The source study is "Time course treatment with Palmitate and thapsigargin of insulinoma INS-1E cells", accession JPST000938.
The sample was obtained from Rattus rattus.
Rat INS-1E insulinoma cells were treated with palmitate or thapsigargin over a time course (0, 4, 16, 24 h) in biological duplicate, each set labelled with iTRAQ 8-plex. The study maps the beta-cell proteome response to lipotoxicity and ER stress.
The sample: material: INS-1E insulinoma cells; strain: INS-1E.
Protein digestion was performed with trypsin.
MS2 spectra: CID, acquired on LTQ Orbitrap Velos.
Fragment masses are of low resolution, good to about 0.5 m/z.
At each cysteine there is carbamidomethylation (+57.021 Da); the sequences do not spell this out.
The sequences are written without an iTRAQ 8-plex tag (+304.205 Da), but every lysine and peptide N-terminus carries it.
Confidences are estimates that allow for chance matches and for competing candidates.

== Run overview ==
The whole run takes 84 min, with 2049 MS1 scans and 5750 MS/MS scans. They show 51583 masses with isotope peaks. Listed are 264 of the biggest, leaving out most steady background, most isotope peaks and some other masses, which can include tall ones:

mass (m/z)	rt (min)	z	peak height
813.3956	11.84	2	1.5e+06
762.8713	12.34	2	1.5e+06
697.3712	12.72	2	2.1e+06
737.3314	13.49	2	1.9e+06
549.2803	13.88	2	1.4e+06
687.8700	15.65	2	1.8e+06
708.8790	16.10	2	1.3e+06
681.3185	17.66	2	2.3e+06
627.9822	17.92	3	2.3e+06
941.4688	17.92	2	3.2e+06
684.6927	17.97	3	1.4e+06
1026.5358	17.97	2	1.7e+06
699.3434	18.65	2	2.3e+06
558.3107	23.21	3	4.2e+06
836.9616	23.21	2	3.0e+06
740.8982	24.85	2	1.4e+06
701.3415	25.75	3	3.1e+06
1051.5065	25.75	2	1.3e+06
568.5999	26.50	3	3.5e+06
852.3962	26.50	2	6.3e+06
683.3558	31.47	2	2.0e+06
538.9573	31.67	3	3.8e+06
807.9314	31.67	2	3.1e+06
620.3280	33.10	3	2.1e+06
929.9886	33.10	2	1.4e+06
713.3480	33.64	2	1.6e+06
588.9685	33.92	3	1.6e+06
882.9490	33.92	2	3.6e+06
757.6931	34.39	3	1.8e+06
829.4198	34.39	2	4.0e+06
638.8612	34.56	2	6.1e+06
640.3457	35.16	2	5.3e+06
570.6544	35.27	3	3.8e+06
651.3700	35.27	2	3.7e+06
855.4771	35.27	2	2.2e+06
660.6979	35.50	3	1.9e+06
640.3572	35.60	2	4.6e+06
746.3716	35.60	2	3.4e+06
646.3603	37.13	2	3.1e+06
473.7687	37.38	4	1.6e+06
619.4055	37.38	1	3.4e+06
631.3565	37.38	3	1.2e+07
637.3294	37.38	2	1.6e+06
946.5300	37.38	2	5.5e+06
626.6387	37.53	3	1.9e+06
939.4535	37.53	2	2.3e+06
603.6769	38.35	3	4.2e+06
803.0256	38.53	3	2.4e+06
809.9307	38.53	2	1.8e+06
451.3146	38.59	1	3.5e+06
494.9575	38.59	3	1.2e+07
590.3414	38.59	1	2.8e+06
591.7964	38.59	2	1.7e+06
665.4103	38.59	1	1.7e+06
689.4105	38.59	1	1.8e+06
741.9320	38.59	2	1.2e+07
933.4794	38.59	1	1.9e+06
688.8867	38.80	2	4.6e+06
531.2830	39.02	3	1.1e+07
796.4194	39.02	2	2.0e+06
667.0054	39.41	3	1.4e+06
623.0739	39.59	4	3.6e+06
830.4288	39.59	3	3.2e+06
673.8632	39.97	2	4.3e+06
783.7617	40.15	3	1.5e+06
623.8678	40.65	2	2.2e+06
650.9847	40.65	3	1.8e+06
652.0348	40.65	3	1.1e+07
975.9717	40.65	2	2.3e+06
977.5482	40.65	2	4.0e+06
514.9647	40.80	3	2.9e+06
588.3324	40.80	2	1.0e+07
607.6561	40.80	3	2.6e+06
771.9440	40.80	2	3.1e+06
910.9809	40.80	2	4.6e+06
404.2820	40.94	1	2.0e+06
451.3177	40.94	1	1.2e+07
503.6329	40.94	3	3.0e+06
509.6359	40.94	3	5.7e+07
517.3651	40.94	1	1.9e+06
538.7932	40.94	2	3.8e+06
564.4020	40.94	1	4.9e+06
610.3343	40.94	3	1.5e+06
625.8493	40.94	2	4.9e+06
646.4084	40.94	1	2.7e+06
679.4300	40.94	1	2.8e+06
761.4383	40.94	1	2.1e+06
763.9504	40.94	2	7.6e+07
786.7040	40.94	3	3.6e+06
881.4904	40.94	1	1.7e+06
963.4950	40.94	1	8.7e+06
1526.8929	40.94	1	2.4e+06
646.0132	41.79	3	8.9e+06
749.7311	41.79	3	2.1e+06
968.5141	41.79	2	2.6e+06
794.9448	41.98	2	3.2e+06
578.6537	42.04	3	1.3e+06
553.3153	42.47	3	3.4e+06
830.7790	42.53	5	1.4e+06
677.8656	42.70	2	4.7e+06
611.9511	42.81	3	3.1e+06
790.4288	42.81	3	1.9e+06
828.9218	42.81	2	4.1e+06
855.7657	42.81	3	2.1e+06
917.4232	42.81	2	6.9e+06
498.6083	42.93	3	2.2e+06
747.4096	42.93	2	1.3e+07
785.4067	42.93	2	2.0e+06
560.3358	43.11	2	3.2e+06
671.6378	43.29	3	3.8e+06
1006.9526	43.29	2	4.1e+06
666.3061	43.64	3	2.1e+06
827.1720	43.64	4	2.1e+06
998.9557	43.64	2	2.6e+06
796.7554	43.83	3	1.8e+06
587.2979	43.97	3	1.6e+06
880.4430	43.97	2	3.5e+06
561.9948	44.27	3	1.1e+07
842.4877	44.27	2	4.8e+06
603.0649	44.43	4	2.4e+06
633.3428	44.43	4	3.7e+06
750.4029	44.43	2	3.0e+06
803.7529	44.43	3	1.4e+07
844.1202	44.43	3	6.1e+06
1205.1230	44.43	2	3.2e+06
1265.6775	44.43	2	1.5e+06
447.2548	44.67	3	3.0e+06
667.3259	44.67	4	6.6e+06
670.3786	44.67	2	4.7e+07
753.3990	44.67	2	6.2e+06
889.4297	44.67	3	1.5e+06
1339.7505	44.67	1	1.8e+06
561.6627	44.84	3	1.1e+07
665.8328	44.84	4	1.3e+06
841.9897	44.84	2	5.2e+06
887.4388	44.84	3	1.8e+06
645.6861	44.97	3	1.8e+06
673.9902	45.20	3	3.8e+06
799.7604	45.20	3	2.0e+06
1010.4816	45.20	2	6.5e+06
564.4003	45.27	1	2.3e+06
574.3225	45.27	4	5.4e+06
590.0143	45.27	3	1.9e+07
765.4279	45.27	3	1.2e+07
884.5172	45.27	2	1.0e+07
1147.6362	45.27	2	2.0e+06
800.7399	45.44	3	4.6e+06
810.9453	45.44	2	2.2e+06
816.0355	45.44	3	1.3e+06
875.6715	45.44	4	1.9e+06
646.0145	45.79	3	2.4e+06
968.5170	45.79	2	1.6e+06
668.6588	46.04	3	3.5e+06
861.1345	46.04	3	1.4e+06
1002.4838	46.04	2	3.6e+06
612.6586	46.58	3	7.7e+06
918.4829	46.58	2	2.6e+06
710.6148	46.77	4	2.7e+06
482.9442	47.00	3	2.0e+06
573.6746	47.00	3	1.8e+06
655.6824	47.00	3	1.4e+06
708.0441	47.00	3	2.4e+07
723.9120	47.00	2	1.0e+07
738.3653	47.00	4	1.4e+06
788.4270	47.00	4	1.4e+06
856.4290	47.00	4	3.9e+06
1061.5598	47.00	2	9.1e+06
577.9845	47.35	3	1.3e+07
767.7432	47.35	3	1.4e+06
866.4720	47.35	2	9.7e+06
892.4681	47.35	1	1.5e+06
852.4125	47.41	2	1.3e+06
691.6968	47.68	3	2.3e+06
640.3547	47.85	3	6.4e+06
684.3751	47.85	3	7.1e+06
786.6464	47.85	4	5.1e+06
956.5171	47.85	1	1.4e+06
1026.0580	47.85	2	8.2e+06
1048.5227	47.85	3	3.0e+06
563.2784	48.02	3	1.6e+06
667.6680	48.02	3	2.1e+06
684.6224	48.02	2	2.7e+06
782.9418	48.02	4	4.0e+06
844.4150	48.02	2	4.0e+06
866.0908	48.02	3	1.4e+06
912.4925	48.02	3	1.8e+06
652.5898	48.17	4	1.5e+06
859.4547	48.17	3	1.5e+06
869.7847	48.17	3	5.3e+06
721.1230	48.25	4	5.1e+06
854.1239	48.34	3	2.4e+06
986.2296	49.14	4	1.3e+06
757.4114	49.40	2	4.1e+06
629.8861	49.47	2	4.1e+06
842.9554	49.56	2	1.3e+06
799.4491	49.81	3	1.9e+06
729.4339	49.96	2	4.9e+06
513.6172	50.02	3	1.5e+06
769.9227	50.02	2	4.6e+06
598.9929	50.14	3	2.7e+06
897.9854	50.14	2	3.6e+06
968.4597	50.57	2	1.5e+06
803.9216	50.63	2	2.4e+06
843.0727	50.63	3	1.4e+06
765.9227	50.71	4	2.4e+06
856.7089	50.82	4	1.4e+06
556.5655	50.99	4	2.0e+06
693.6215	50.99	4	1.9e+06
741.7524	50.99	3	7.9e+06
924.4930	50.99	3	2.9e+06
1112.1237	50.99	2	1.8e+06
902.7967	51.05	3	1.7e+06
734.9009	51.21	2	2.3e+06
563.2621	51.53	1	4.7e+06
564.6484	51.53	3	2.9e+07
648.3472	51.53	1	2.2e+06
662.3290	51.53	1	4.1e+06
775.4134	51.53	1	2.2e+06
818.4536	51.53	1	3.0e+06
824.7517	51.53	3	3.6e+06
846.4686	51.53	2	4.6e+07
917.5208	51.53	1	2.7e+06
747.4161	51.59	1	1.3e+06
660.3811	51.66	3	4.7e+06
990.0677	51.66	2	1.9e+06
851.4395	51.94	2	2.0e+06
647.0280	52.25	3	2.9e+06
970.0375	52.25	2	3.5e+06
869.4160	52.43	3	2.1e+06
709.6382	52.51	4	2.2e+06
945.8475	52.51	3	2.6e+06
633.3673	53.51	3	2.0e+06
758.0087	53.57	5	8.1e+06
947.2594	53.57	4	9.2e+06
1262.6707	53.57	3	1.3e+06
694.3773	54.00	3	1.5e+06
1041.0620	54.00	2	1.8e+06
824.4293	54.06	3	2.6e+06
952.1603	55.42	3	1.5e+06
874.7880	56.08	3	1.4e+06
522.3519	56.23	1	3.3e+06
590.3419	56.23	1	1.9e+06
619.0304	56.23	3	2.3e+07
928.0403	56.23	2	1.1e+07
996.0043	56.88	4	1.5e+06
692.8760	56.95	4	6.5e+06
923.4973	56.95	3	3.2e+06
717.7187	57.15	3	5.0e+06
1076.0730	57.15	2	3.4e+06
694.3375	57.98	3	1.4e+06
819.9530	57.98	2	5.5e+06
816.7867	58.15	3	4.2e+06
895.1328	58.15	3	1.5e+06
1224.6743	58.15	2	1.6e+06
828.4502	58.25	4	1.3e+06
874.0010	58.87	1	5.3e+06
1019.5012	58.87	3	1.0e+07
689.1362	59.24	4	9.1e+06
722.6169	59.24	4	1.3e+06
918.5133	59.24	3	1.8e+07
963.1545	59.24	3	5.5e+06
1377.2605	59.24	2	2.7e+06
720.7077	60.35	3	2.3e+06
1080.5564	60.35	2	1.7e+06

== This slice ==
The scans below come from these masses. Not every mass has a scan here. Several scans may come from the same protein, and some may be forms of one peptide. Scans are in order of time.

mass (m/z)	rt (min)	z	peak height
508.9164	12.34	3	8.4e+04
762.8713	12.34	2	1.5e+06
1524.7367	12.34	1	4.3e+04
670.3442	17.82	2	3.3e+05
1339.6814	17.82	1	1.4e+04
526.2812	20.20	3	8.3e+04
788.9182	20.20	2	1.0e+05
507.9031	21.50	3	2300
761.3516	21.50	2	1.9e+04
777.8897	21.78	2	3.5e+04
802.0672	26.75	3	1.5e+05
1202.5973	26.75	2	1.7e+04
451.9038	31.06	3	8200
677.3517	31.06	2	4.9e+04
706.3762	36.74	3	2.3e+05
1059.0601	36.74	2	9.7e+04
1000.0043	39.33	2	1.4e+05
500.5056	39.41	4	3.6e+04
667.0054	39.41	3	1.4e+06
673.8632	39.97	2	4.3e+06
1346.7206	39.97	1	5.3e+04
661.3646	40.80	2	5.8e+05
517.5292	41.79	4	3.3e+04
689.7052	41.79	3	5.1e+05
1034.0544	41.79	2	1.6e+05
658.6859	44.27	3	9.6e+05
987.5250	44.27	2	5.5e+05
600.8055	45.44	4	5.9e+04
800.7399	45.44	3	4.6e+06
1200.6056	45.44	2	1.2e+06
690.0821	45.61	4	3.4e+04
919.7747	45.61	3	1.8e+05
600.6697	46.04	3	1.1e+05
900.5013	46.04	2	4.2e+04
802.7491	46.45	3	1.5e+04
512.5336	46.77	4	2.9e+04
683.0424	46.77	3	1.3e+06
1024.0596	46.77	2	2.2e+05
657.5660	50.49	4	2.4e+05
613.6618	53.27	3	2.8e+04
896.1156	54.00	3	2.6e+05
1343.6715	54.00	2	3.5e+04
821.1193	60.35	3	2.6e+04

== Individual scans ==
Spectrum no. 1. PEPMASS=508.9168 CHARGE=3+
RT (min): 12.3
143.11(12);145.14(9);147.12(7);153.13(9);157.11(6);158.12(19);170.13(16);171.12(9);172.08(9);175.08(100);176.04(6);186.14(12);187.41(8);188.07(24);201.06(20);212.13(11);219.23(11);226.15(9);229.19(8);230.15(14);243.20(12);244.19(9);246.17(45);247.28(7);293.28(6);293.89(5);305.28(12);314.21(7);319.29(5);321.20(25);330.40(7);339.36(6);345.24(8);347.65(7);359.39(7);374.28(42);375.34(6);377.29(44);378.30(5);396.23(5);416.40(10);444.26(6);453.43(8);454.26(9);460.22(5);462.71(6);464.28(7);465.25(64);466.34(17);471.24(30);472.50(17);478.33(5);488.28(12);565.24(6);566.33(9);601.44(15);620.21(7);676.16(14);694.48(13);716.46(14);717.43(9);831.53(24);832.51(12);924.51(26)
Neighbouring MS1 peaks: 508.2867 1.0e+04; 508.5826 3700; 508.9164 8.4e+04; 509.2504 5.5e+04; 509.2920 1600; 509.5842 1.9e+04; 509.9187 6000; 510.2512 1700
Possible identities:
1) CTQDDINQAR	confident
Protein: Epidermal growth factor receptor substrate 15-like 1 (Eps15l1, A0A8I6A726, Rattus norvegicus)
Identified fragments: 157.11 is y1-H2O, 158.12 is y1-NH3, 175.08 is y1, 229.19 is y2-NH3, 246.17 is y2, 374.28 is y3, 375.34 is y3+i, 416.40 is y7^2, 462.71 is b5^2, 465.25 is b1, 466.34 is b1+i, 471.24 is y4-NH3 or y8-H2O^2, 488.28 is y4, 566.33 is b2, 601.44 is y5, 676.16 is b9^2, 694.48 is b3, 716.46 is y6, 831.53 is y7, 832.51 is y7+i, 924.51 is b5

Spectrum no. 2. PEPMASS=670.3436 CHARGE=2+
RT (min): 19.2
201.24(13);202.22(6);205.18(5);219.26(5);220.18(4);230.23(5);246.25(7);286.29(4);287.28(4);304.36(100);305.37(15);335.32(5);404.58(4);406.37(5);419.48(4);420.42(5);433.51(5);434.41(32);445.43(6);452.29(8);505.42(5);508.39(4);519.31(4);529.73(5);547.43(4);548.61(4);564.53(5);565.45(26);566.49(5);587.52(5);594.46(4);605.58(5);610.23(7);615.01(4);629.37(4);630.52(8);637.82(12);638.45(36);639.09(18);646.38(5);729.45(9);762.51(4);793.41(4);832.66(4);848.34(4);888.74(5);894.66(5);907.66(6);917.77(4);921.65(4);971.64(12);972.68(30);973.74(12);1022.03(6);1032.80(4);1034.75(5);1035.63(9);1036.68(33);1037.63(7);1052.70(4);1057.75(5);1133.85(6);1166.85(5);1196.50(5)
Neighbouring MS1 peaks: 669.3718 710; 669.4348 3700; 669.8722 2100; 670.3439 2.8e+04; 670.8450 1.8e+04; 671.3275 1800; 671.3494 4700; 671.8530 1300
Possible identities:
1) EIM[+15.9949]QVDER	confident
Protein: Pre-mRNA-splicing factor SLU7 (Slu7, Q80ZG5, Rattus norvegicus)
Identified fragments: 286.29 is y2-H2O, 287.28 is y2-NH3, 304.36 is y2, 406.37 is a1, 419.48 is y3, 434.41 is b1, 519.31 is a2, 547.43 is b2, 629.37 is y5-NH3, 646.38 is y5, 793.41 is y6, 921.65 is b5, 1036.68 is b6, 1037.63 is b6+i

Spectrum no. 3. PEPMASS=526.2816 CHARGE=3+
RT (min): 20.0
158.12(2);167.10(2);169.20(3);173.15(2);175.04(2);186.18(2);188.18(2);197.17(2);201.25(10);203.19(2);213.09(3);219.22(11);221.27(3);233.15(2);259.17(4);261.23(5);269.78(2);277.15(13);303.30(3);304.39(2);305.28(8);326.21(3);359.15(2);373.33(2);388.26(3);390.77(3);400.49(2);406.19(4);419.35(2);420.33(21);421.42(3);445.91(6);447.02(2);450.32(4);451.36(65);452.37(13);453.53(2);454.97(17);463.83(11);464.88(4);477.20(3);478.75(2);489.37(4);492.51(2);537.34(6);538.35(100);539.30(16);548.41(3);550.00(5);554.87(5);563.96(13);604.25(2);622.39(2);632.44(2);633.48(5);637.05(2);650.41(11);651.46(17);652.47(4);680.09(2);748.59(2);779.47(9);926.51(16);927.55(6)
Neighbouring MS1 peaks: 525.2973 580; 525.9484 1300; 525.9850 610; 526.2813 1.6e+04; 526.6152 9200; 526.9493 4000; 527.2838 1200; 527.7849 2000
Possible identities:
1) DTEEM[+15.9949]LSK	confident
Protein: Charged multivesicular body protein 4B (Chmp4b, A0A8I5ZP83, Rattus norvegicus)
Identified fragments: 269.78 is y2^2, 420.33 is b1, 421.42 is b1+i, 451.36 is y1, 452.37 is y1+i, 454.97 is b5-H2O^2, 463.83 is b5^2, 538.35 is y2, 539.30 is y2+i, 563.96 is b7^2, 622.39 is a3, 633.48 is y3-H2O, 650.41 is b3, 651.46 is y3, 652.47 is y3+i, 779.47 is b4, 926.51 is b5

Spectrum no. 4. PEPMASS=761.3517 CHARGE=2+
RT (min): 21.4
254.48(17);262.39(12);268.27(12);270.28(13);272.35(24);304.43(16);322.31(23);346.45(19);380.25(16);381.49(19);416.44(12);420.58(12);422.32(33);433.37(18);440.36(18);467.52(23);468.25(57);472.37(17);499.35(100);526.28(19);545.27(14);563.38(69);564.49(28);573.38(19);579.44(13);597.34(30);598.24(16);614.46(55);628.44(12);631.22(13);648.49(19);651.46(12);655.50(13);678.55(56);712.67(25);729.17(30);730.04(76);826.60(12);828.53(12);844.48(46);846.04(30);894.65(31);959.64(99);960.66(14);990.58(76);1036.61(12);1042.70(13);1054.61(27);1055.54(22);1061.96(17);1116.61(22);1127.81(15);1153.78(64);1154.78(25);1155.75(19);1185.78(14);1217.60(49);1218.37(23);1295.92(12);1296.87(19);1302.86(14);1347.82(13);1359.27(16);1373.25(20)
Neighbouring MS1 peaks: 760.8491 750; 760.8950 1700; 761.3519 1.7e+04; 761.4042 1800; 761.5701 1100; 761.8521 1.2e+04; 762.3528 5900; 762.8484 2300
Possible identities:
1) YCTDDM[+15.9949]LQR	confident
Protein: Putative pre-mRNA-splicing factor ATP-dependent RNA helicase DHX32 (Dhx32, A6HX39, Rattus norvegicus)
Identified fragments: 416.44 is y3, 440.36 is a1, 468.25 is b1, 563.38 is y4, 564.49 is y4+i, 628.44 is b2, 678.55 is y5, 826.60 is b4-H2O, 844.48 is b4, 894.65 is y7, 959.64 is b5, 960.66 is b5+i, 1036.61 is y8-H2O, 1054.61 is y8, 1055.54 is y8+i, 1347.82 is b8

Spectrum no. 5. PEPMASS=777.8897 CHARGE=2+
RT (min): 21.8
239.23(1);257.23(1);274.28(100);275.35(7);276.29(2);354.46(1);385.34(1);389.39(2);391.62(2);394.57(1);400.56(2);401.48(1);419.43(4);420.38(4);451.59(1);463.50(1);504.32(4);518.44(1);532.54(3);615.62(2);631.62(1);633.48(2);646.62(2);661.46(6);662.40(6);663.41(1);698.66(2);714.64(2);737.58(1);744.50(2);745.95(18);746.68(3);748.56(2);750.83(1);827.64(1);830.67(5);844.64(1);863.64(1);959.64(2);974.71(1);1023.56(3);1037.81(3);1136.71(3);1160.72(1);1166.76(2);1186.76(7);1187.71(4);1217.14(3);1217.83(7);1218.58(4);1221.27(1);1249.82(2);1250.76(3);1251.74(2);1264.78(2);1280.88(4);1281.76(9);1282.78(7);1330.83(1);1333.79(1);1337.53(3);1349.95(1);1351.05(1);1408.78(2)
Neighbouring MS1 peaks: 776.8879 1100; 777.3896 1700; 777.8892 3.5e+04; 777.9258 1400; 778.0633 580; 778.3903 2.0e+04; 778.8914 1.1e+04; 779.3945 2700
Possible identities:
1) NIEM[+15.9949]TQEDVR	confident
Protein: U5 small nuclear ribonucleoprotein 200 kDa helicase (Snrnp200, F1LNJ2, Rattus norvegicus)
Identified fragments: 274.28 is y2, 389.39 is y3, 419.43 is b1, 518.44 is y4, 532.54 is b2, 633.48 is a3, 661.46 is b3, 1023.56 is y8, 1037.81 is b6, 1136.71 is y9, 1166.76 is b7, 1281.76 is b8, 1282.78 is b8+i

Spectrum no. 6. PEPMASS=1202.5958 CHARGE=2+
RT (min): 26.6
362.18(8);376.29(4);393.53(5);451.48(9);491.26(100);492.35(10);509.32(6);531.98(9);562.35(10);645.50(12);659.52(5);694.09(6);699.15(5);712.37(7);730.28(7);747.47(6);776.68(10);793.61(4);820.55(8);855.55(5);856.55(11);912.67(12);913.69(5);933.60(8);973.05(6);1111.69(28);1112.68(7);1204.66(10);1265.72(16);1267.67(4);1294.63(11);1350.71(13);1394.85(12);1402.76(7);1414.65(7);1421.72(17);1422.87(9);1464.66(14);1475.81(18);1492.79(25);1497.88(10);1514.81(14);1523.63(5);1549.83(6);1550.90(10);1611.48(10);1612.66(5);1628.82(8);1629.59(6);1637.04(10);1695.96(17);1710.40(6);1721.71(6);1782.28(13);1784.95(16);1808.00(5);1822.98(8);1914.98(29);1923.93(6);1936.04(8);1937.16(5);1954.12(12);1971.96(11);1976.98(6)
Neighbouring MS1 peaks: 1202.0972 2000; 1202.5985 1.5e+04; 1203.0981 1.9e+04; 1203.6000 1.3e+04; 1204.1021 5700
Possible identities:
1) ADATLNNCEGAAGSTSEK	confident
Protein: AN1-type zinc finger protein 5 (Zfand5, B5DF11, Rattus norvegicus)
Identified fragments: 376.29 is b1, 451.48 is y1, 491.26 is b2, 492.35 is b2+i, 562.35 is b3, 645.50 is b4-H2O, 776.68 is b5, 855.55 is y5, 912.67 is y6, 913.69 is y6+i, 1111.69 is y9, 1112.68 is y9+i, 1265.72 is a9, 1350.71 is b10, 1421.72 is b11, 1422.87 is b11+i, 1475.81 is b12-NH3, 1492.79 is b12, 1497.88 is y12-NH3, 1514.81 is y12, 1549.83 is b13, 1628.82 is y13, 1637.04 is b14, 1808.00 is b16-NH3, 1936.04 is b17-H2O, 1937.16 is b17-H2O+i, 1954.12 is b17

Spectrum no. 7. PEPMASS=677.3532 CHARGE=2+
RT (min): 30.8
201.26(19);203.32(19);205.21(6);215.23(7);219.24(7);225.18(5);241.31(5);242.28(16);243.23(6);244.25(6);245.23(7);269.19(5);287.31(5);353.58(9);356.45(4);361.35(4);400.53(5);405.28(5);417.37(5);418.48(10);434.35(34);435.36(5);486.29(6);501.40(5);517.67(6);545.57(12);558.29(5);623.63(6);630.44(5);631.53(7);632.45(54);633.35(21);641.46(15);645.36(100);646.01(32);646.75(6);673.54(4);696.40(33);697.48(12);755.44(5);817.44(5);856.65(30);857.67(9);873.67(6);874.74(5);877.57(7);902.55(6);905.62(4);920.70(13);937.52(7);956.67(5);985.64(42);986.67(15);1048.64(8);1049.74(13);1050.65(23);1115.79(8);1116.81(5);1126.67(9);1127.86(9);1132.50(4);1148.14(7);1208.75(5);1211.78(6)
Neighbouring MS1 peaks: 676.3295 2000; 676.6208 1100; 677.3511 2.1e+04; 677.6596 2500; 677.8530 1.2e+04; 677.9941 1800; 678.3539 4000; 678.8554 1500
Possible identities:
1) EM[+15.9949]DLQIER	confident
Protein: Protein phosphatase 1H (Ppm1h, Q5M821, Rattus norvegicus)
Identified fragments: 287.31 is y2-NH3, 417.37 is y3, 434.35 is b1, 435.36 is b1+i, 545.57 is y4, 641.46 is y5-NH3, 696.40 is b3, 697.48 is b3+i, 755.44 is y6-H2O, 902.55 is y7-H2O, 937.52 is b5, 1050.65 is b6

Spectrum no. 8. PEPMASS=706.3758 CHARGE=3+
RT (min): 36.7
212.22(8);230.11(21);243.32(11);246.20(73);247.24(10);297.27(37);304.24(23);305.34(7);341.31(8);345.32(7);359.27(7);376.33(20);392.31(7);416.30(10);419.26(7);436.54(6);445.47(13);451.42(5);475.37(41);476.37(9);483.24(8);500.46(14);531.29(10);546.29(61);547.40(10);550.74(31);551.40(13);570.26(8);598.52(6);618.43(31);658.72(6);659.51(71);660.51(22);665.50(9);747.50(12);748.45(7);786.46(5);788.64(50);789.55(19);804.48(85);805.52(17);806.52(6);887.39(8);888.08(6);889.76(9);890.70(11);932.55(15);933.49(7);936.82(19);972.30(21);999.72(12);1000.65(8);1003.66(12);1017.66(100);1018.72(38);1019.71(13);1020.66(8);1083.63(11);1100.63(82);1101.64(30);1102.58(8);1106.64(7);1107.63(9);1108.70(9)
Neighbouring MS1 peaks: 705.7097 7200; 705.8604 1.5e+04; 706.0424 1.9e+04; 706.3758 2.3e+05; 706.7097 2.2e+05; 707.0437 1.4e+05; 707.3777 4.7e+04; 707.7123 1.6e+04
Possible identities:
1) AVAIETQPAQGESDAVAR	confident
Protein: Microtubule-associated protein 6 (Map6, Q63560, Rattus norvegicus)
Identified fragments: 246.20 is y2, 345.32 is y3, 376.33 is b1, 416.30 is y4, 445.47 is b6^2, 475.37 is b2, 476.37 is b2+i, 531.29 is y5, 546.29 is b3, 547.40 is b3+i, 550.74 is y11^2, 618.43 is y6, 659.51 is b4, 660.51 is b4+i, 665.50 is y13^2, 747.50 is y7, 748.45 is y7+i, 788.64 is b5, 789.55 is b5+i, 804.48 is y8, 805.52 is y8+i, 887.39 is b15^2, 932.55 is y9, 933.49 is y9+i, 936.82 is b16^2, 972.30 is b17^2, 999.72 is b7-H2O, 1003.66 is y10, 1017.66 is b7, 1018.72 is b7+i, 1083.63 is y11-NH3, 1100.63 is y11, 1101.64 is y11+i

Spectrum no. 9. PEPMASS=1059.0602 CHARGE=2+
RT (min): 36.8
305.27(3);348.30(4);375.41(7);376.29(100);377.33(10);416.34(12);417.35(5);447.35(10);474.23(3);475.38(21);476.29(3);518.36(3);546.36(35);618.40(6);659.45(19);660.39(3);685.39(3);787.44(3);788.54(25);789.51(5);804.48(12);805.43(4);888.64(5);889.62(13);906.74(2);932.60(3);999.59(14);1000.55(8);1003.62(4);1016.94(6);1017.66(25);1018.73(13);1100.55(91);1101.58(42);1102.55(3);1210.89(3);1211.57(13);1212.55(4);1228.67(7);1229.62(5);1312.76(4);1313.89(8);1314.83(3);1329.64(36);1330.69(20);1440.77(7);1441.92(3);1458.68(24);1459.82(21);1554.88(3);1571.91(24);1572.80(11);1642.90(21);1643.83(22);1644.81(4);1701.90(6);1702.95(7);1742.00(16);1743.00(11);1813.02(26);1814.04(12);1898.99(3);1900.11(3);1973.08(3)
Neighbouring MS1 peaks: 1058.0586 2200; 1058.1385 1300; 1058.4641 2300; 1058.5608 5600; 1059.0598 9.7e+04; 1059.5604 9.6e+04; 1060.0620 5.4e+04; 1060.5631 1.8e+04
The same neutral mass as scan 8, at another charge and at about the same time. Shared peaks include that scan's b5, b7, y4, y6, y8, y9, y10 and y11.
Possible identities:
1) AVAIETQPAQGESDAVAR	confident
Protein: Microtubule-associated protein 6 (Map6, Q63560, Rattus norvegicus)
Identified fragments: 348.30 is a1, 376.29 is b1, 377.33 is b1+i, 416.34 is y4, 417.35 is y4+i, 447.35 is a2, 475.38 is b2, 476.29 is b2+i, 518.36 is a3, 546.36 is b3, 618.40 is y6, 659.45 is b4, 660.39 is b4+i, 787.44 is y8-NH3, 788.54 is b5, 789.51 is b5+i, 804.48 is y8, 805.43 is y8+i, 889.62 is b6, 932.60 is y9, 999.59 is b7-H2O, 1003.62 is y10, 1017.66 is b7, 1018.73 is b7+i, 1100.55 is y11, 1101.58 is y11+i, 1211.57 is y12-NH3, 1212.55 is y12-NH3+i, 1228.67 is y12, 1229.62 is y12+i, 1312.76 is y13-NH3, 1313.89 is b10, 1314.83 is b10+i, 1329.64 is y13, 1330.69 is y13+i, 1440.77 is y14-H2O, 1441.92 is y14-H2O+i, 1458.68 is y14, 1459.82 is y14+i, 1554.88 is y15-NH3, 1571.91 is y15, 1572.80 is y15+i, 1642.90 is y16, 1643.83 is y16+i, 1701.90 is b14, 1702.95 is b14+i, 1742.00 is y17, 1743.00 is y17+i

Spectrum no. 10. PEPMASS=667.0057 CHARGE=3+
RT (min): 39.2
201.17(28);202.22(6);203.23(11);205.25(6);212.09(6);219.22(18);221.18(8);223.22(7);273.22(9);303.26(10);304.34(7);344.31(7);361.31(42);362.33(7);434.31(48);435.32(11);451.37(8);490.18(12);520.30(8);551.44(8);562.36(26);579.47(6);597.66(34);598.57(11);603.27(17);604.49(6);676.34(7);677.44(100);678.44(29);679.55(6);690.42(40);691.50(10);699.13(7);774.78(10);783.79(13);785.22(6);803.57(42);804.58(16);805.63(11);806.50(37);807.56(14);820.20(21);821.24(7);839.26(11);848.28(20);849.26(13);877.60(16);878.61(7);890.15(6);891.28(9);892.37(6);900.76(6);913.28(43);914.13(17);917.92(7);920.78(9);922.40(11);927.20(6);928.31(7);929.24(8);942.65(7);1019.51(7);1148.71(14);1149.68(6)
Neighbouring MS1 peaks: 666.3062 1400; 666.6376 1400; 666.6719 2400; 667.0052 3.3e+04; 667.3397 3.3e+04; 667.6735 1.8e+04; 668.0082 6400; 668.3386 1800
Possible identities:
1) EQDEAYRLSLEADR	confident
Protein: FAS-associated factor 1 (Faf1, Q924K2, Rattus norvegicus)
Identified fragments: 273.22 is y2-NH3, 344.31 is y3-NH3, 361.31 is y3, 362.33 is y3+i, 434.31 is b1, 435.32 is b1+i, 490.18 is y4, 562.36 is b2, 597.66 is y10^2, 603.27 is y5, 677.44 is b3, 678.44 is b3+i, 690.42 is y6, 691.50 is y6+i, 699.13 is b9^2, 783.79 is y13^2, 803.57 is y7, 804.58 is y7+i, 806.50 is b4, 807.56 is b4+i, 820.20 is b11^2, 877.60 is b5, 878.61 is b5+i, 913.28 is b13^2, 942.65 is y8-NH3

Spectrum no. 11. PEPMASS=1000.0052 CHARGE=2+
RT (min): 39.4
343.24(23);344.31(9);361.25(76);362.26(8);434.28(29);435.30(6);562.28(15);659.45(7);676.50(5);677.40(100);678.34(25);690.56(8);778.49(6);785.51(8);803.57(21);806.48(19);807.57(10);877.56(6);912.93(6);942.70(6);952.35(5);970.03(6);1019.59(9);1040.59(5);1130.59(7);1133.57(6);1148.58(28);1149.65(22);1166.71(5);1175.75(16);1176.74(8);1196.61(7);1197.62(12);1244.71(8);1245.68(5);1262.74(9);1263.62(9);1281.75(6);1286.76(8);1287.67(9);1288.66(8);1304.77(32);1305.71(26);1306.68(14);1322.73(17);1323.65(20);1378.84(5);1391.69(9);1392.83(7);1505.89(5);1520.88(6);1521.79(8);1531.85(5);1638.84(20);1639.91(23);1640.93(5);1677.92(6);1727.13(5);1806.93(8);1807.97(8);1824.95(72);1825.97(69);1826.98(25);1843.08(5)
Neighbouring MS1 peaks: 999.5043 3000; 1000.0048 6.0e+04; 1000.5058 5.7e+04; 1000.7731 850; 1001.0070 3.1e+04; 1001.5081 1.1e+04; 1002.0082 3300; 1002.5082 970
The same neutral mass as scan 10, at another charge and at about the same time. The peaks in common include that scan's b1, b2, b3, b4, b5, y3 and y7.
Possible identities:
1) EQDEAYRLSLEADR	confident
Protein: FAS-associated factor 1 (Faf1, Q924K2, Rattus norvegicus)
Identified fragments: 343.24 is y3-H2O, 361.25 is y3, 362.26 is y3+i, 434.28 is b1, 435.30 is b1+i, 562.28 is b2, 659.45 is b3-H2O, 677.40 is b3, 678.34 is b3+i, 690.56 is y6 or b9-NH3^2, 778.49 is a4, 785.51 is y7-H2O, 803.57 is y7, 806.48 is b4, 807.57 is b4+i, 877.56 is b5, 942.70 is y8-NH3, 1040.59 is b6, 1175.75 is y10-H2O, 1176.74 is y10-H2O+i, 1196.61 is b7, 1281.75 is a8, 1322.73 is y11, 1378.84 is b9-H2O, 1638.84 is b11, 1639.91 is b11+i, 1806.93 is b13-H2O, 1807.97 is b13-H2O+i, 1824.95 is b13, 1825.97 is b13+i

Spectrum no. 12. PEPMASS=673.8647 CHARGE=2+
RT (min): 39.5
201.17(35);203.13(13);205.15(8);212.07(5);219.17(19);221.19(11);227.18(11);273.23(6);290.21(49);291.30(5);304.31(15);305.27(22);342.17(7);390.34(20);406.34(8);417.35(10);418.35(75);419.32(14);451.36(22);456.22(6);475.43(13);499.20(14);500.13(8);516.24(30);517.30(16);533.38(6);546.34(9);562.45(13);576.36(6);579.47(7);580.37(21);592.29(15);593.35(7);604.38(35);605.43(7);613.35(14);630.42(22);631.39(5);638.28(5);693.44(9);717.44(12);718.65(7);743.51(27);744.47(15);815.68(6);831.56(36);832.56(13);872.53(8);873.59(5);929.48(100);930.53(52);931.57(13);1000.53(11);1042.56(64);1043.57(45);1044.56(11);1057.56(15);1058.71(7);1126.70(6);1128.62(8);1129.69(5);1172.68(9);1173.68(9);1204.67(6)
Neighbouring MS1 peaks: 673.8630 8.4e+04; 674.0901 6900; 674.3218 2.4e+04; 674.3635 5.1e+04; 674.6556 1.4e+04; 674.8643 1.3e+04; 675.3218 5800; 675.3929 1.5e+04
Possible identities:
1) IGELNPEDR	confident
Protein: Sulfite oxidase, mitochondrial (Suox, Q07116, Rattus norvegicus)
Identified fragments: 273.23 is y2-NH3, 290.21 is y2, 390.34 is a1, 418.35 is b1, 456.22 is y8-H2O^2, 475.43 is b2, 516.24 is y4, 576.36 is a3, 604.38 is b3, 605.43 is b3+i, 613.35 is y5-NH3, 630.42 is y5, 631.39 is y5+i, 717.44 is b4, 743.51 is y6, 744.47 is y6+i, 831.56 is b5, 832.56 is b5+i, 872.53 is y7, 873.59 is y7+i, 929.48 is y8, 930.53 is y8+i, 1057.56 is b7, 1058.71 is b7+i, 1172.68 is b8

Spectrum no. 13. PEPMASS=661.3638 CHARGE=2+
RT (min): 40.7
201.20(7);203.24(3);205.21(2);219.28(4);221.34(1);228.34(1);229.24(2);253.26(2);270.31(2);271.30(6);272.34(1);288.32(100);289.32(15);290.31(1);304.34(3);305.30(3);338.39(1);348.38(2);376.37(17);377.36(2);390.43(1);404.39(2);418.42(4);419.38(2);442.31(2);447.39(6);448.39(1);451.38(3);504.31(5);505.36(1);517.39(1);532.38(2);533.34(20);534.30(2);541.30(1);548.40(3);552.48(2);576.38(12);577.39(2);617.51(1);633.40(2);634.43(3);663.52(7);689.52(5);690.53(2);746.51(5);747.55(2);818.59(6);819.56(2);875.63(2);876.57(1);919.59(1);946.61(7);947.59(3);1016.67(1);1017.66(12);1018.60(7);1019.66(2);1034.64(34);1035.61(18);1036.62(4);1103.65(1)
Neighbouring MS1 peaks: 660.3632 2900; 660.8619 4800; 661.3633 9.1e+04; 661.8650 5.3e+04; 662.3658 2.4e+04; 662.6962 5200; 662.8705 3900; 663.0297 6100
Possible identities:
1) AAELETDIR	confident
Protein: Pre-mRNA-processing factor 6 (Prpf6, A1A5S1, Rattus norvegicus)
Identified fragments: 271.30 is y2-NH3, 288.32 is y2, 376.37 is b1, 377.36 is b1+i, 447.39 is b2, 448.39 is b2+i, 504.31 is y4, 505.36 is y4+i, 548.40 is a3, 576.38 is b3, 577.39 is b3+i, 689.52 is b4, 690.53 is b4+i, 746.51 is y6, 747.55 is y6+i, 818.59 is b5, 819.56 is b5+i, 875.63 is y7, 876.57 is y7+i, 946.61 is y8, 947.59 is y8+i, 1034.64 is b7, 1035.61 is b7+i

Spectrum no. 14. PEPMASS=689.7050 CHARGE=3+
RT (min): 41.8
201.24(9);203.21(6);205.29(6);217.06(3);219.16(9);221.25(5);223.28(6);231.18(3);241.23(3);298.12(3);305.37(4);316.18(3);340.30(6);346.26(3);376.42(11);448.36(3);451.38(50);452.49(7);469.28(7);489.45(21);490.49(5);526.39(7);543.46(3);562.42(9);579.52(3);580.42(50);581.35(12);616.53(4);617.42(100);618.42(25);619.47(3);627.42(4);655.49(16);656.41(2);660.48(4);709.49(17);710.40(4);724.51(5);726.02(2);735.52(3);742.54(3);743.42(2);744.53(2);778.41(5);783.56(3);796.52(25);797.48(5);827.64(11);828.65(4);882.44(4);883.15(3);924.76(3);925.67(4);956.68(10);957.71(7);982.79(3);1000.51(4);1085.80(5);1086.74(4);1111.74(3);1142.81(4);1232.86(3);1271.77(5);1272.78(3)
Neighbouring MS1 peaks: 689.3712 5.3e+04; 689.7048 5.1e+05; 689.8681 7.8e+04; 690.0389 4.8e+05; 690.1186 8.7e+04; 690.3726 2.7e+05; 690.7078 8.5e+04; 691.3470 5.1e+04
Possible identities:
1) ALQPLEEGESEEK	confident
Protein: Major vault protein (Mvp, Q62667, Rattus norvegicus)
Identified fragments: 376.42 is b1, 451.38 is y1, 452.49 is y1+i, 489.45 is b2, 490.49 is b2+i, 543.46 is b7^2, 562.42 is y2-H2O, 580.42 is y2, 581.35 is y2+i, 617.42 is b3, 618.42 is b3+i, 627.42 is b9-H2O^2, 709.49 is y3, 710.40 is y3+i, 726.02 is y10^2, 744.53 is b11^2, 796.52 is y4, 797.48 is y4+i, 827.64 is b5, 828.65 is b5+i, 925.67 is y5, 956.68 is b6, 957.71 is b6+i, 1085.80 is b7, 1086.74 is b7+i, 1111.74 is y7, 1142.81 is b8, 1271.77 is b9, 1272.78 is b9+i

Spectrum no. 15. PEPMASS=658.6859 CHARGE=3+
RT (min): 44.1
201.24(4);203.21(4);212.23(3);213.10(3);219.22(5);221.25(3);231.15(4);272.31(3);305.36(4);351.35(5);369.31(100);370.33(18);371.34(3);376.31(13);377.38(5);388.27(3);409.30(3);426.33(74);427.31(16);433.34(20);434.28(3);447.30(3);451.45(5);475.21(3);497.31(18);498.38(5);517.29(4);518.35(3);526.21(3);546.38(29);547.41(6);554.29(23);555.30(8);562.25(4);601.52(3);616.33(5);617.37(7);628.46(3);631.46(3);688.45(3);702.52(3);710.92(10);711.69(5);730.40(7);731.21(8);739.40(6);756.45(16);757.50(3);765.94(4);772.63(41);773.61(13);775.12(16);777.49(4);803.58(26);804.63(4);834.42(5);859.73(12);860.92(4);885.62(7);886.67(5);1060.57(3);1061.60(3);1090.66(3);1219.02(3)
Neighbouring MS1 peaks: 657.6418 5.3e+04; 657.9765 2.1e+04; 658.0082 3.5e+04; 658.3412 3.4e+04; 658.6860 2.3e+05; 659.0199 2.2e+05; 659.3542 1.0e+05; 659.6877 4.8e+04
Possible identities:
1) QILLSTEEDSGAGPPR	confident
Protein: Rho guanine nucleotide exchange factor 1 (Arhgef1, Q9Z1I6, Rattus norvegicus)
Identified fragments: 272.31 is y2, 351.35 is y3-H2O, 369.31 is y3, 370.33 is y3+i, 409.30 is y4-NH3, 426.33 is y4, 427.31 is y4+i, 433.34 is b1, 497.31 is y5, 498.38 is y5+i, 546.38 is b2, 547.41 is b2+i, 554.29 is y6, 555.30 is y6+i, 631.46 is a3, 710.92 is b10^2, 756.45 is y8, 757.50 is y8+i, 765.94 is b12-H2O^2, 772.63 is b4, 773.61 is b4+i, 775.12 is b12^2, 803.58 is b13^2, 859.73 is b5, 860.92 is b5+i, 885.62 is y9, 886.67 is y9+i

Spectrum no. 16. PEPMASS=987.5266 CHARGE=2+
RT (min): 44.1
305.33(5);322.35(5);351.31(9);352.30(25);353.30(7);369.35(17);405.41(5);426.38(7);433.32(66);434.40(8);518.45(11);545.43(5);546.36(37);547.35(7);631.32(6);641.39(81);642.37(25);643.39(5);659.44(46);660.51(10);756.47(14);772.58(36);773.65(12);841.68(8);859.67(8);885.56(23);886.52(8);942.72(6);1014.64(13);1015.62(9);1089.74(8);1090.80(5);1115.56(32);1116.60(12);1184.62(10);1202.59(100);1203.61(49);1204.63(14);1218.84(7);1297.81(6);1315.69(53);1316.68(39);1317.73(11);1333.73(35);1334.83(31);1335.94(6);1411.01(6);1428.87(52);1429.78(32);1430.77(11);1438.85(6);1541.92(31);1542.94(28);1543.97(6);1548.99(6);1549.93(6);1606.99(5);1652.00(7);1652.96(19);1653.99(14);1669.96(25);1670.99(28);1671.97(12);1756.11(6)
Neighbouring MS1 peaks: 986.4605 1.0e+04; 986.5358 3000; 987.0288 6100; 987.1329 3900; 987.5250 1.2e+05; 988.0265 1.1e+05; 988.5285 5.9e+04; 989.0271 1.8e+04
Same neutral mass as scan 15, in a different charge state and at about the same time. The peaks in common include scan 15's b1, b2, b4, b5, y3, y4, y8 and y9.
Possible identities:
1) QILLSTEEDSGAGPPR	confident
Protein: Rho guanine nucleotide exchange factor 1 (Arhgef1, Q9Z1I6, Rattus norvegicus)
Identified fragments: 351.31 is y3-H2O, 352.30 is y3-NH3, 353.30 is y3-NH3+i, 369.35 is y3, 405.41 is a1, 426.38 is y4, 433.32 is b1, 434.40 is b1+i, 518.45 is a2, 546.36 is b2, 547.35 is b2+i, 641.39 is y7, 659.44 is b3, 660.51 is b3+i, 756.47 is y8, 772.58 is b4, 773.65 is b4+i, 841.68 is b5-H2O, 859.67 is b5, 885.56 is y9, 886.52 is y9+i, 942.72 is b6-H2O, 1014.64 is y10, 1015.62 is y10+i, 1089.74 is b7, 1090.80 is b7+i, 1115.56 is y11, 1116.60 is y11+i, 1184.62 is y12-H2O, 1202.59 is y12, 1203.61 is y12+i, 1218.84 is b8, 1315.69 is y13, 1316.68 is y13+i, 1333.73 is b9, 1334.83 is b9+i, 1428.87 is y14, 1429.78 is y14+i, 1541.92 is y15, 1542.94 is y15+i, 1548.99 is b12, 1549.93 is b12+i

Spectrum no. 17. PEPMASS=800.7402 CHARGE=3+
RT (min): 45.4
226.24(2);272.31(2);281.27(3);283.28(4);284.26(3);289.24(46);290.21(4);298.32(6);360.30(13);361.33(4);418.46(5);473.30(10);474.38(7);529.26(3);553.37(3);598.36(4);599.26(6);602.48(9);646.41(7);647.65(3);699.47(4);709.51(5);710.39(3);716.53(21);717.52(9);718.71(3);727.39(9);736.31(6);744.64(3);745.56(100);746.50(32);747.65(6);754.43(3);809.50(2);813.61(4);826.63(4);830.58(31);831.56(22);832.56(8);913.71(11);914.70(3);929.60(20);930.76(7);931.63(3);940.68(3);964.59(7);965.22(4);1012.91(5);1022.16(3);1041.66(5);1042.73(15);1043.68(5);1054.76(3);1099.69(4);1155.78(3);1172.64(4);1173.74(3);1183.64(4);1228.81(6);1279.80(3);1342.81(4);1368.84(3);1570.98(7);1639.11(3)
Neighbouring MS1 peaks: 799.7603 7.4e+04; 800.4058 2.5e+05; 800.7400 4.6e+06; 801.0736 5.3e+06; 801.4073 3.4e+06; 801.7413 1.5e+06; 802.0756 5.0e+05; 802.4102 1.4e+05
Possible identities:
1) INNVPAEGENEVNNELANR	confident
Protein: Fam49b protein (Cyrib, B2GUZ9, Rattus norvegicus)
Identified fragments: 272.31 is y2-NH3, 289.24 is y2, 360.30 is y3, 361.33 is y3+i, 418.46 is b1, 473.30 is y4, 602.48 is y5, 646.41 is b3, 699.47 is y6-NH3, 716.53 is y6, 717.52 is y6+i, 744.64 is y13^2, 745.56 is b4, 746.50 is b4+i, 813.61 is y7-NH3, 830.58 is y7, 913.71 is b6, 914.70 is b6+i, 929.60 is y8, 930.76 is y8+i, 964.59 is b15^2, 1041.66 is y9-NH3, 1042.73 is b7, 1043.68 is b7+i, 1099.69 is b8, 1172.64 is y10, 1173.74 is y10+i, 1228.81 is b9, 1342.81 is b10, 1570.98 is b12

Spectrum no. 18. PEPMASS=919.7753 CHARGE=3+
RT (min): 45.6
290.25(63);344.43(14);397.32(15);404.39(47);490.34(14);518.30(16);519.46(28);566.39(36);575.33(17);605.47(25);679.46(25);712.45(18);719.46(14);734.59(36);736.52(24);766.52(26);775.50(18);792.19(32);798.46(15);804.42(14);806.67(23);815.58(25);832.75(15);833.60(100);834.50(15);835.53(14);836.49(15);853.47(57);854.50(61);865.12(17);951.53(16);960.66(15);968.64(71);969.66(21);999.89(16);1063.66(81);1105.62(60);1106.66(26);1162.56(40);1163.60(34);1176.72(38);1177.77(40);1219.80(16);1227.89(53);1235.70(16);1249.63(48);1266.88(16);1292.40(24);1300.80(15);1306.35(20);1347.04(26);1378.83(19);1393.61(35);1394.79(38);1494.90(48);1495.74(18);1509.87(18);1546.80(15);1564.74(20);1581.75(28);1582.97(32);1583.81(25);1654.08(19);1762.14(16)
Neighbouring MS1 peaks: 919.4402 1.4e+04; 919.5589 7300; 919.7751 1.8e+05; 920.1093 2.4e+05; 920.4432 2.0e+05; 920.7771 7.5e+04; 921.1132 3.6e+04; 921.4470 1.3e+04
Possible identities:
1) VGGSEVTELSTGSSGHDSSLFEDR	confident
Protein: Bromodomain containing 7 (Brd7, A0A0G2JTM7, Rattus norvegicus)
Identified fragments: 290.25 is y2, 404.39 is b1, 490.34 is a3, 518.30 is b3, 566.39 is y4, 605.47 is b4, 679.46 is y5, 734.59 is b5, 766.52 is y6, 798.46 is b14^2, 815.58 is b6-H2O, 833.60 is b6, 834.50 is b6+i, 836.49 is y7-NH3, 853.47 is y7, 951.53 is y8-NH3, 968.64 is y8, 969.66 is y8+i, 1063.66 is b8, 1105.62 is y9, 1106.66 is y9+i, 1162.56 is y10, 1163.60 is y10+i, 1176.72 is b9, 1177.77 is y23^2, 1249.63 is y11, 1292.40 is b23^2, 1393.61 is y13, 1394.79 is y13+i, 1494.90 is y14, 1495.74 is y14+i, 1564.74 is y15-NH3, 1581.75 is y15

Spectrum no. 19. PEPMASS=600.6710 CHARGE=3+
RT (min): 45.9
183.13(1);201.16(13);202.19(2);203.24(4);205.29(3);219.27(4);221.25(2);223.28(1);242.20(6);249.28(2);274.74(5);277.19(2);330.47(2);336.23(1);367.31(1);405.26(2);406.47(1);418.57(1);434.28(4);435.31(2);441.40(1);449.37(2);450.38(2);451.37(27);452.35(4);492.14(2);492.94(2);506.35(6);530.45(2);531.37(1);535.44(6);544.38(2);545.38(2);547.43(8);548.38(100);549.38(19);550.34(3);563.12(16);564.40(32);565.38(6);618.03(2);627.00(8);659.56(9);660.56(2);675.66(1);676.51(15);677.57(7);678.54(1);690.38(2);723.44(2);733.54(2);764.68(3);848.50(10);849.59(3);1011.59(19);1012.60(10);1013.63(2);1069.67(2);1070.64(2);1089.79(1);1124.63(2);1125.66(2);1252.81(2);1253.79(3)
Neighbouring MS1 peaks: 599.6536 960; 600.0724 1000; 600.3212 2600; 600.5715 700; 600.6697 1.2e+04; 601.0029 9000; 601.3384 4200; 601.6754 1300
Possible identities:
1) EELGDYLQPK	confident
Protein: Large ribosomal subunit protein mL46 (Mrpl46, Q5RK00, Rattus norvegicus)
Identified fragments: 274.74 is y2^2, 434.28 is b1, 435.31 is b1+i, 451.37 is y1, 452.35 is y1+i, 506.35 is b6^2, 530.45 is y2-H2O, 535.44 is a2, 548.38 is y2, 549.38 is y2+i, 563.12 is y7^2 or b7^2, 627.00 is b8^2, 676.51 is y3, 677.57 is y3+i, 848.50 is b5, 849.59 is b5+i, 1011.59 is b6, 1012.60 is b6+i

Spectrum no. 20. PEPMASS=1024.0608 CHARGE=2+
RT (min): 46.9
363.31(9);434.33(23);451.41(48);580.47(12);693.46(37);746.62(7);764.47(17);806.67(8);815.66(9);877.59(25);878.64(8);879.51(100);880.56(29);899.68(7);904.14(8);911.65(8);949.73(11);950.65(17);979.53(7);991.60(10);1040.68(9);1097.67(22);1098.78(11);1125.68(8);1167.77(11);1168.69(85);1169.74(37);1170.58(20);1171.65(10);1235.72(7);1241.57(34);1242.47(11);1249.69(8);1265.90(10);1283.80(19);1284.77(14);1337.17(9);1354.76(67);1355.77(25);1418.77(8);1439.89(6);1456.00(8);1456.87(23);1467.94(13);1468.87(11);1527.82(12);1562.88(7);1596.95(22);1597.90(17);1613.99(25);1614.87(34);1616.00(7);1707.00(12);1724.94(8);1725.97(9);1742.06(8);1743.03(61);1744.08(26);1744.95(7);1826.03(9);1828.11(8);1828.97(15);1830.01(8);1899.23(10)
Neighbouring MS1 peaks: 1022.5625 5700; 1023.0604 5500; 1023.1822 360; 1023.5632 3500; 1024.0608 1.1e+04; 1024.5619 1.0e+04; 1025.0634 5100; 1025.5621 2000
Possible identities:
1) ESATADAGYAILEK	confident
Protein: RNA-binding protein 10 (Rbm10, P70501, Rattus norvegicus)
Identified fragments: 434.33 is b1, 451.41 is y1, 580.47 is y2, 693.46 is y3 or b4, 746.62 is b5-H2O, 764.47 is b5, 806.67 is y4, 877.59 is y5, 878.64 is y5+i, 879.51 is b6, 880.56 is b6+i, 950.65 is b7, 979.53 is a8, 1040.68 is y6, 1097.67 is y7, 1098.78 is y7+i, 1168.69 is y8, 1169.74 is y8+i, 1241.57 is b10, 1242.47 is b10+i, 1283.80 is y9, 1284.77 is y9+i, 1354.76 is y10 or b11, 1439.89 is a12, 1456.00 is y11, 1467.94 is b12, 1468.87 is b12+i, 1596.95 is b13 or y13-NH3, 1613.99 is y13

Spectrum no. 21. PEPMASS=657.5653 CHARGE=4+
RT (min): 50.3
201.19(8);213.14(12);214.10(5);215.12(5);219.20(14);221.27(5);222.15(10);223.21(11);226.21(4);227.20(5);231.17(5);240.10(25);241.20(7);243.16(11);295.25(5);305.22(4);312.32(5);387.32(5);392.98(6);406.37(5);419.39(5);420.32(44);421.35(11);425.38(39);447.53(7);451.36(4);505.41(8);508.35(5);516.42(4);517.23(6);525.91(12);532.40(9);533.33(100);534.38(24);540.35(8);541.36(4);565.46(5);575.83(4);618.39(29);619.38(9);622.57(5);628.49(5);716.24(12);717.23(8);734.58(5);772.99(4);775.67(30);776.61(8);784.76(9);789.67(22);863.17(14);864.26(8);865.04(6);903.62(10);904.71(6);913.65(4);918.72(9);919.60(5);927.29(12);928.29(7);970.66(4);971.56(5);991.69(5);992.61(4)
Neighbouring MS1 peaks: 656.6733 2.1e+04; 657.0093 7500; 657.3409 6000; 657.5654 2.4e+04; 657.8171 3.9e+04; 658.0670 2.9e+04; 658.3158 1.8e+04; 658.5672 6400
Possible identities:
1) DLLEQMM[+31.9898]AEM[+15.9949]IGEFPDLHR	tentative
2) DLLEQM[+31.9898]MAEM[+15.9949]IGEFPDLHR	doubtful
3) DLLEQM[+31.9898]M[+15.9949]AEMIGEFPDLHR	doubtful
Positional isomers that this scan does not fully resolve.
Protein: TraB domain containing (Trabd, A0ABK0M1Y9, Rattus norvegicus)
Identified fragments under the best match: 213.14 is y3^2, 295.25 is y2-NH3, 312.32 is y2, 420.32 is b1, 421.35 is b1+i, 425.38 is y3, 505.41 is a2, 532.40 is y13^3, 533.33 is b2, 534.38 is b2+i, 540.35 is y4, 618.39 is y15^3 or a3, 628.49 is b3-H2O, 716.24 is y12^2, 772.99 is b10^2, 775.67 is b4, 776.61 is b4+i, 863.17 is y14^2, 903.62 is b5, 904.71 is b5+i, 927.29 is y15^2, 970.66 is y8, 991.69 is y16^2

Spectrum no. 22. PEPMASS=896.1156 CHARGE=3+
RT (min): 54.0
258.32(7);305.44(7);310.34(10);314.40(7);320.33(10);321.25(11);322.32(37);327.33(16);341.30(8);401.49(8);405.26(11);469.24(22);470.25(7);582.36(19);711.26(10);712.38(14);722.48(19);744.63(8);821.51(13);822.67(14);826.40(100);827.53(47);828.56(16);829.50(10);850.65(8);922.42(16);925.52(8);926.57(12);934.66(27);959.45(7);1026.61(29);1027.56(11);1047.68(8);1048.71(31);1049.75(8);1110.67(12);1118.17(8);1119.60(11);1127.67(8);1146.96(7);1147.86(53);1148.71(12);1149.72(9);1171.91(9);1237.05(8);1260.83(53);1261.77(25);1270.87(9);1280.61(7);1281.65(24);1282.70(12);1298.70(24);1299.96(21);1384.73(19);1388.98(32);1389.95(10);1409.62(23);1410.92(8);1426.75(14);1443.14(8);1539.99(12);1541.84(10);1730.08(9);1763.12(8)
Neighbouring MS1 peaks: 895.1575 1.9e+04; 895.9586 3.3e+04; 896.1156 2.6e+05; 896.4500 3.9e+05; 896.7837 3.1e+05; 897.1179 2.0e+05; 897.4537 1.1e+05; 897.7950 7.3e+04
Possible identities:
1) SSNEVLNVIQGNTTVDELM[+15.9949]M[+15.9949]R	confident
Protein: FAS-associated factor 1 (Faf1, Q924K2, Rattus norvegicus)
Identified fragments: 322.32 is y2, 469.24 is y3, 470.25 is y3+i, 582.36 is y4, 722.48 is b4, 821.51 is b5, 826.40 is y6, 827.53 is y6+i, 925.52 is y7, 934.66 is b6, 1026.61 is y8, 1027.56 is y8+i, 1047.68 is y18^2, 1048.71 is b7, 1049.75 is b7+i, 1110.67 is y9-NH3, 1127.67 is y9, 1147.86 is b8 or y20^2, 1260.83 is b9, 1261.77 is b9+i, 1280.61 is y11-H2O, 1281.65 is y11-NH3, 1282.70 is y11-NH3+i, 1298.70 is y11, 1388.98 is b10, 1389.95 is b10+i, 1426.75 is y12

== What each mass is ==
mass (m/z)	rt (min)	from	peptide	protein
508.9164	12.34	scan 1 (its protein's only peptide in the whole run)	CTQDDINQAR	Eps15l1 (rests on one peptide)
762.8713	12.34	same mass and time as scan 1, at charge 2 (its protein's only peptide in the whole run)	CTQDDINQAR	Eps15l1 (rests on one peptide)
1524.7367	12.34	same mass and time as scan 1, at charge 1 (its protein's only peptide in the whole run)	CTQDDINQAR	Eps15l1 (rests on one peptide)
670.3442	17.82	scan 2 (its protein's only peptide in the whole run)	EIM[+15.9949]QVDER	Slu7 (rests on one peptide)
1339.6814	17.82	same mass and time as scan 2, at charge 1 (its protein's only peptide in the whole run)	EIM[+15.9949]QVDER	Slu7 (rests on one peptide)
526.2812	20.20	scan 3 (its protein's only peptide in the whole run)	DTEEM[+15.9949]LSK	Chmp4b (rests on one peptide)
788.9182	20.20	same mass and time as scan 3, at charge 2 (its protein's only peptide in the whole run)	DTEEM[+15.9949]LSK	Chmp4b (rests on one peptide)
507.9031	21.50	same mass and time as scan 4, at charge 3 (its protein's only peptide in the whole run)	YCTDDM[+15.9949]LQR	Dhx32 (rests on one peptide)
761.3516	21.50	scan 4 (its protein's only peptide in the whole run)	YCTDDM[+15.9949]LQR	Dhx32 (rests on one peptide)
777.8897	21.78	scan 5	NIEM[+15.9949]TQEDVR	Snrnp200
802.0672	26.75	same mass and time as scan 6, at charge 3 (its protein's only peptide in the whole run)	ADATLNNCEGAAGSTSEK	Zfand5 (rests on one peptide)
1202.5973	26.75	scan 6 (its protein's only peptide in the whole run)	ADATLNNCEGAAGSTSEK	Zfand5 (rests on one peptide)
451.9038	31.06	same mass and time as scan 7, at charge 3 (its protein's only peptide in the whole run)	EM[+15.9949]DLQIER	Ppm1h (rests on one peptide)
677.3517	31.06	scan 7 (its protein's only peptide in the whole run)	EM[+15.9949]DLQIER	Ppm1h (rests on one peptide)
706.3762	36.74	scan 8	AVAIETQPAQGESDAVAR	Map6
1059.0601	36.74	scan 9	AVAIETQPAQGESDAVAR	Map6
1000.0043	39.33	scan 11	EQDEAYRLSLEADR	Faf1
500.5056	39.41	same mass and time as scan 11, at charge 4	EQDEAYRLSLEADR	Faf1
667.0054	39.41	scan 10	EQDEAYRLSLEADR	Faf1
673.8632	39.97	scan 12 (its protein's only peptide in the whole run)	IGELNPEDR	Suox (rests on one peptide)
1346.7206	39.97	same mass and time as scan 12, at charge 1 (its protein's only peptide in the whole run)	IGELNPEDR	Suox (rests on one peptide)
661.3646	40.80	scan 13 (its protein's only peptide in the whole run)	AAELETDIR	Prpf6 (rests on one peptide)
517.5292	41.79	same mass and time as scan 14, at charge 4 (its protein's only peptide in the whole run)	ALQPLEEGESEEK	Mvp (rests on one peptide)
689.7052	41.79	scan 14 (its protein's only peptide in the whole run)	ALQPLEEGESEEK	Mvp (rests on one peptide)
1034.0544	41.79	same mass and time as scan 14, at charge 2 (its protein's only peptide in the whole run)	ALQPLEEGESEEK	Mvp (rests on one peptide)
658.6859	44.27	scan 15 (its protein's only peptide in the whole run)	QILLSTEEDSGAGPPR	Arhgef1 (rests on one peptide)
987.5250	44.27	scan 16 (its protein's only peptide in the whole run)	QILLSTEEDSGAGPPR	Arhgef1 (rests on one peptide)
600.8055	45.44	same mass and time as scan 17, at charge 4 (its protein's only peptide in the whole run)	INNVPAEGENEVNNELANR	Cyrib (rests on one peptide)
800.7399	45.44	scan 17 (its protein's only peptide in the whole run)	INNVPAEGENEVNNELANR	Cyrib (rests on one peptide)
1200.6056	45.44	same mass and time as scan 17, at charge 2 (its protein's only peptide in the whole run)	INNVPAEGENEVNNELANR	Cyrib (rests on one peptide)
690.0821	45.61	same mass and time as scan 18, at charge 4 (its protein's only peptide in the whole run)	VGGSEVTELSTGSSGHDSSLFEDR	Brd7 (rests on one peptide)
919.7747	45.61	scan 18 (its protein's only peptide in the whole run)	VGGSEVTELSTGSSGHDSSLFEDR	Brd7 (rests on one peptide)
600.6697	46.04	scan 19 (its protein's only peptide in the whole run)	EELGDYLQPK	Mrpl46 (rests on one peptide)
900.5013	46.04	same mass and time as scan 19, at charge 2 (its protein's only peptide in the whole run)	EELGDYLQPK	Mrpl46 (rests on one peptide)
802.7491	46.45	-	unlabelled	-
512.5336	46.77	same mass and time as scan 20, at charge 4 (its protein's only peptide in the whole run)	ESATADAGYAILEK	Rbm10 (rests on one peptide)
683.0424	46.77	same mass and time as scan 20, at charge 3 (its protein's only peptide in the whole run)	ESATADAGYAILEK	Rbm10 (rests on one peptide)
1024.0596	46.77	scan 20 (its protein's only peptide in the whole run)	ESATADAGYAILEK	Rbm10 (rests on one peptide)
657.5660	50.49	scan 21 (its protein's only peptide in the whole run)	DLLEQMM[+31.9898]AEM[+15.9949]IGEFPDLHR (site uncertain)	Trabd (rests on one peptide)
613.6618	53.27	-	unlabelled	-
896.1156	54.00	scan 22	SSNEVLNVIQGNTTVDELM[+15.9949]M[+15.9949]R	Faf1
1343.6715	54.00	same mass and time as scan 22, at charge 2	SSNEVLNVIQGNTTVDELM[+15.9949]M[+15.9949]R	Faf1
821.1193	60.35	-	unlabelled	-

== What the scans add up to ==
- Scans 10, 11 and 22: 2 peptides of FAS-associated factor 1 (Faf1, Q924K2, Rattus norvegicus). These scans cover residues 458-478 and 509-522 of its 649 residues.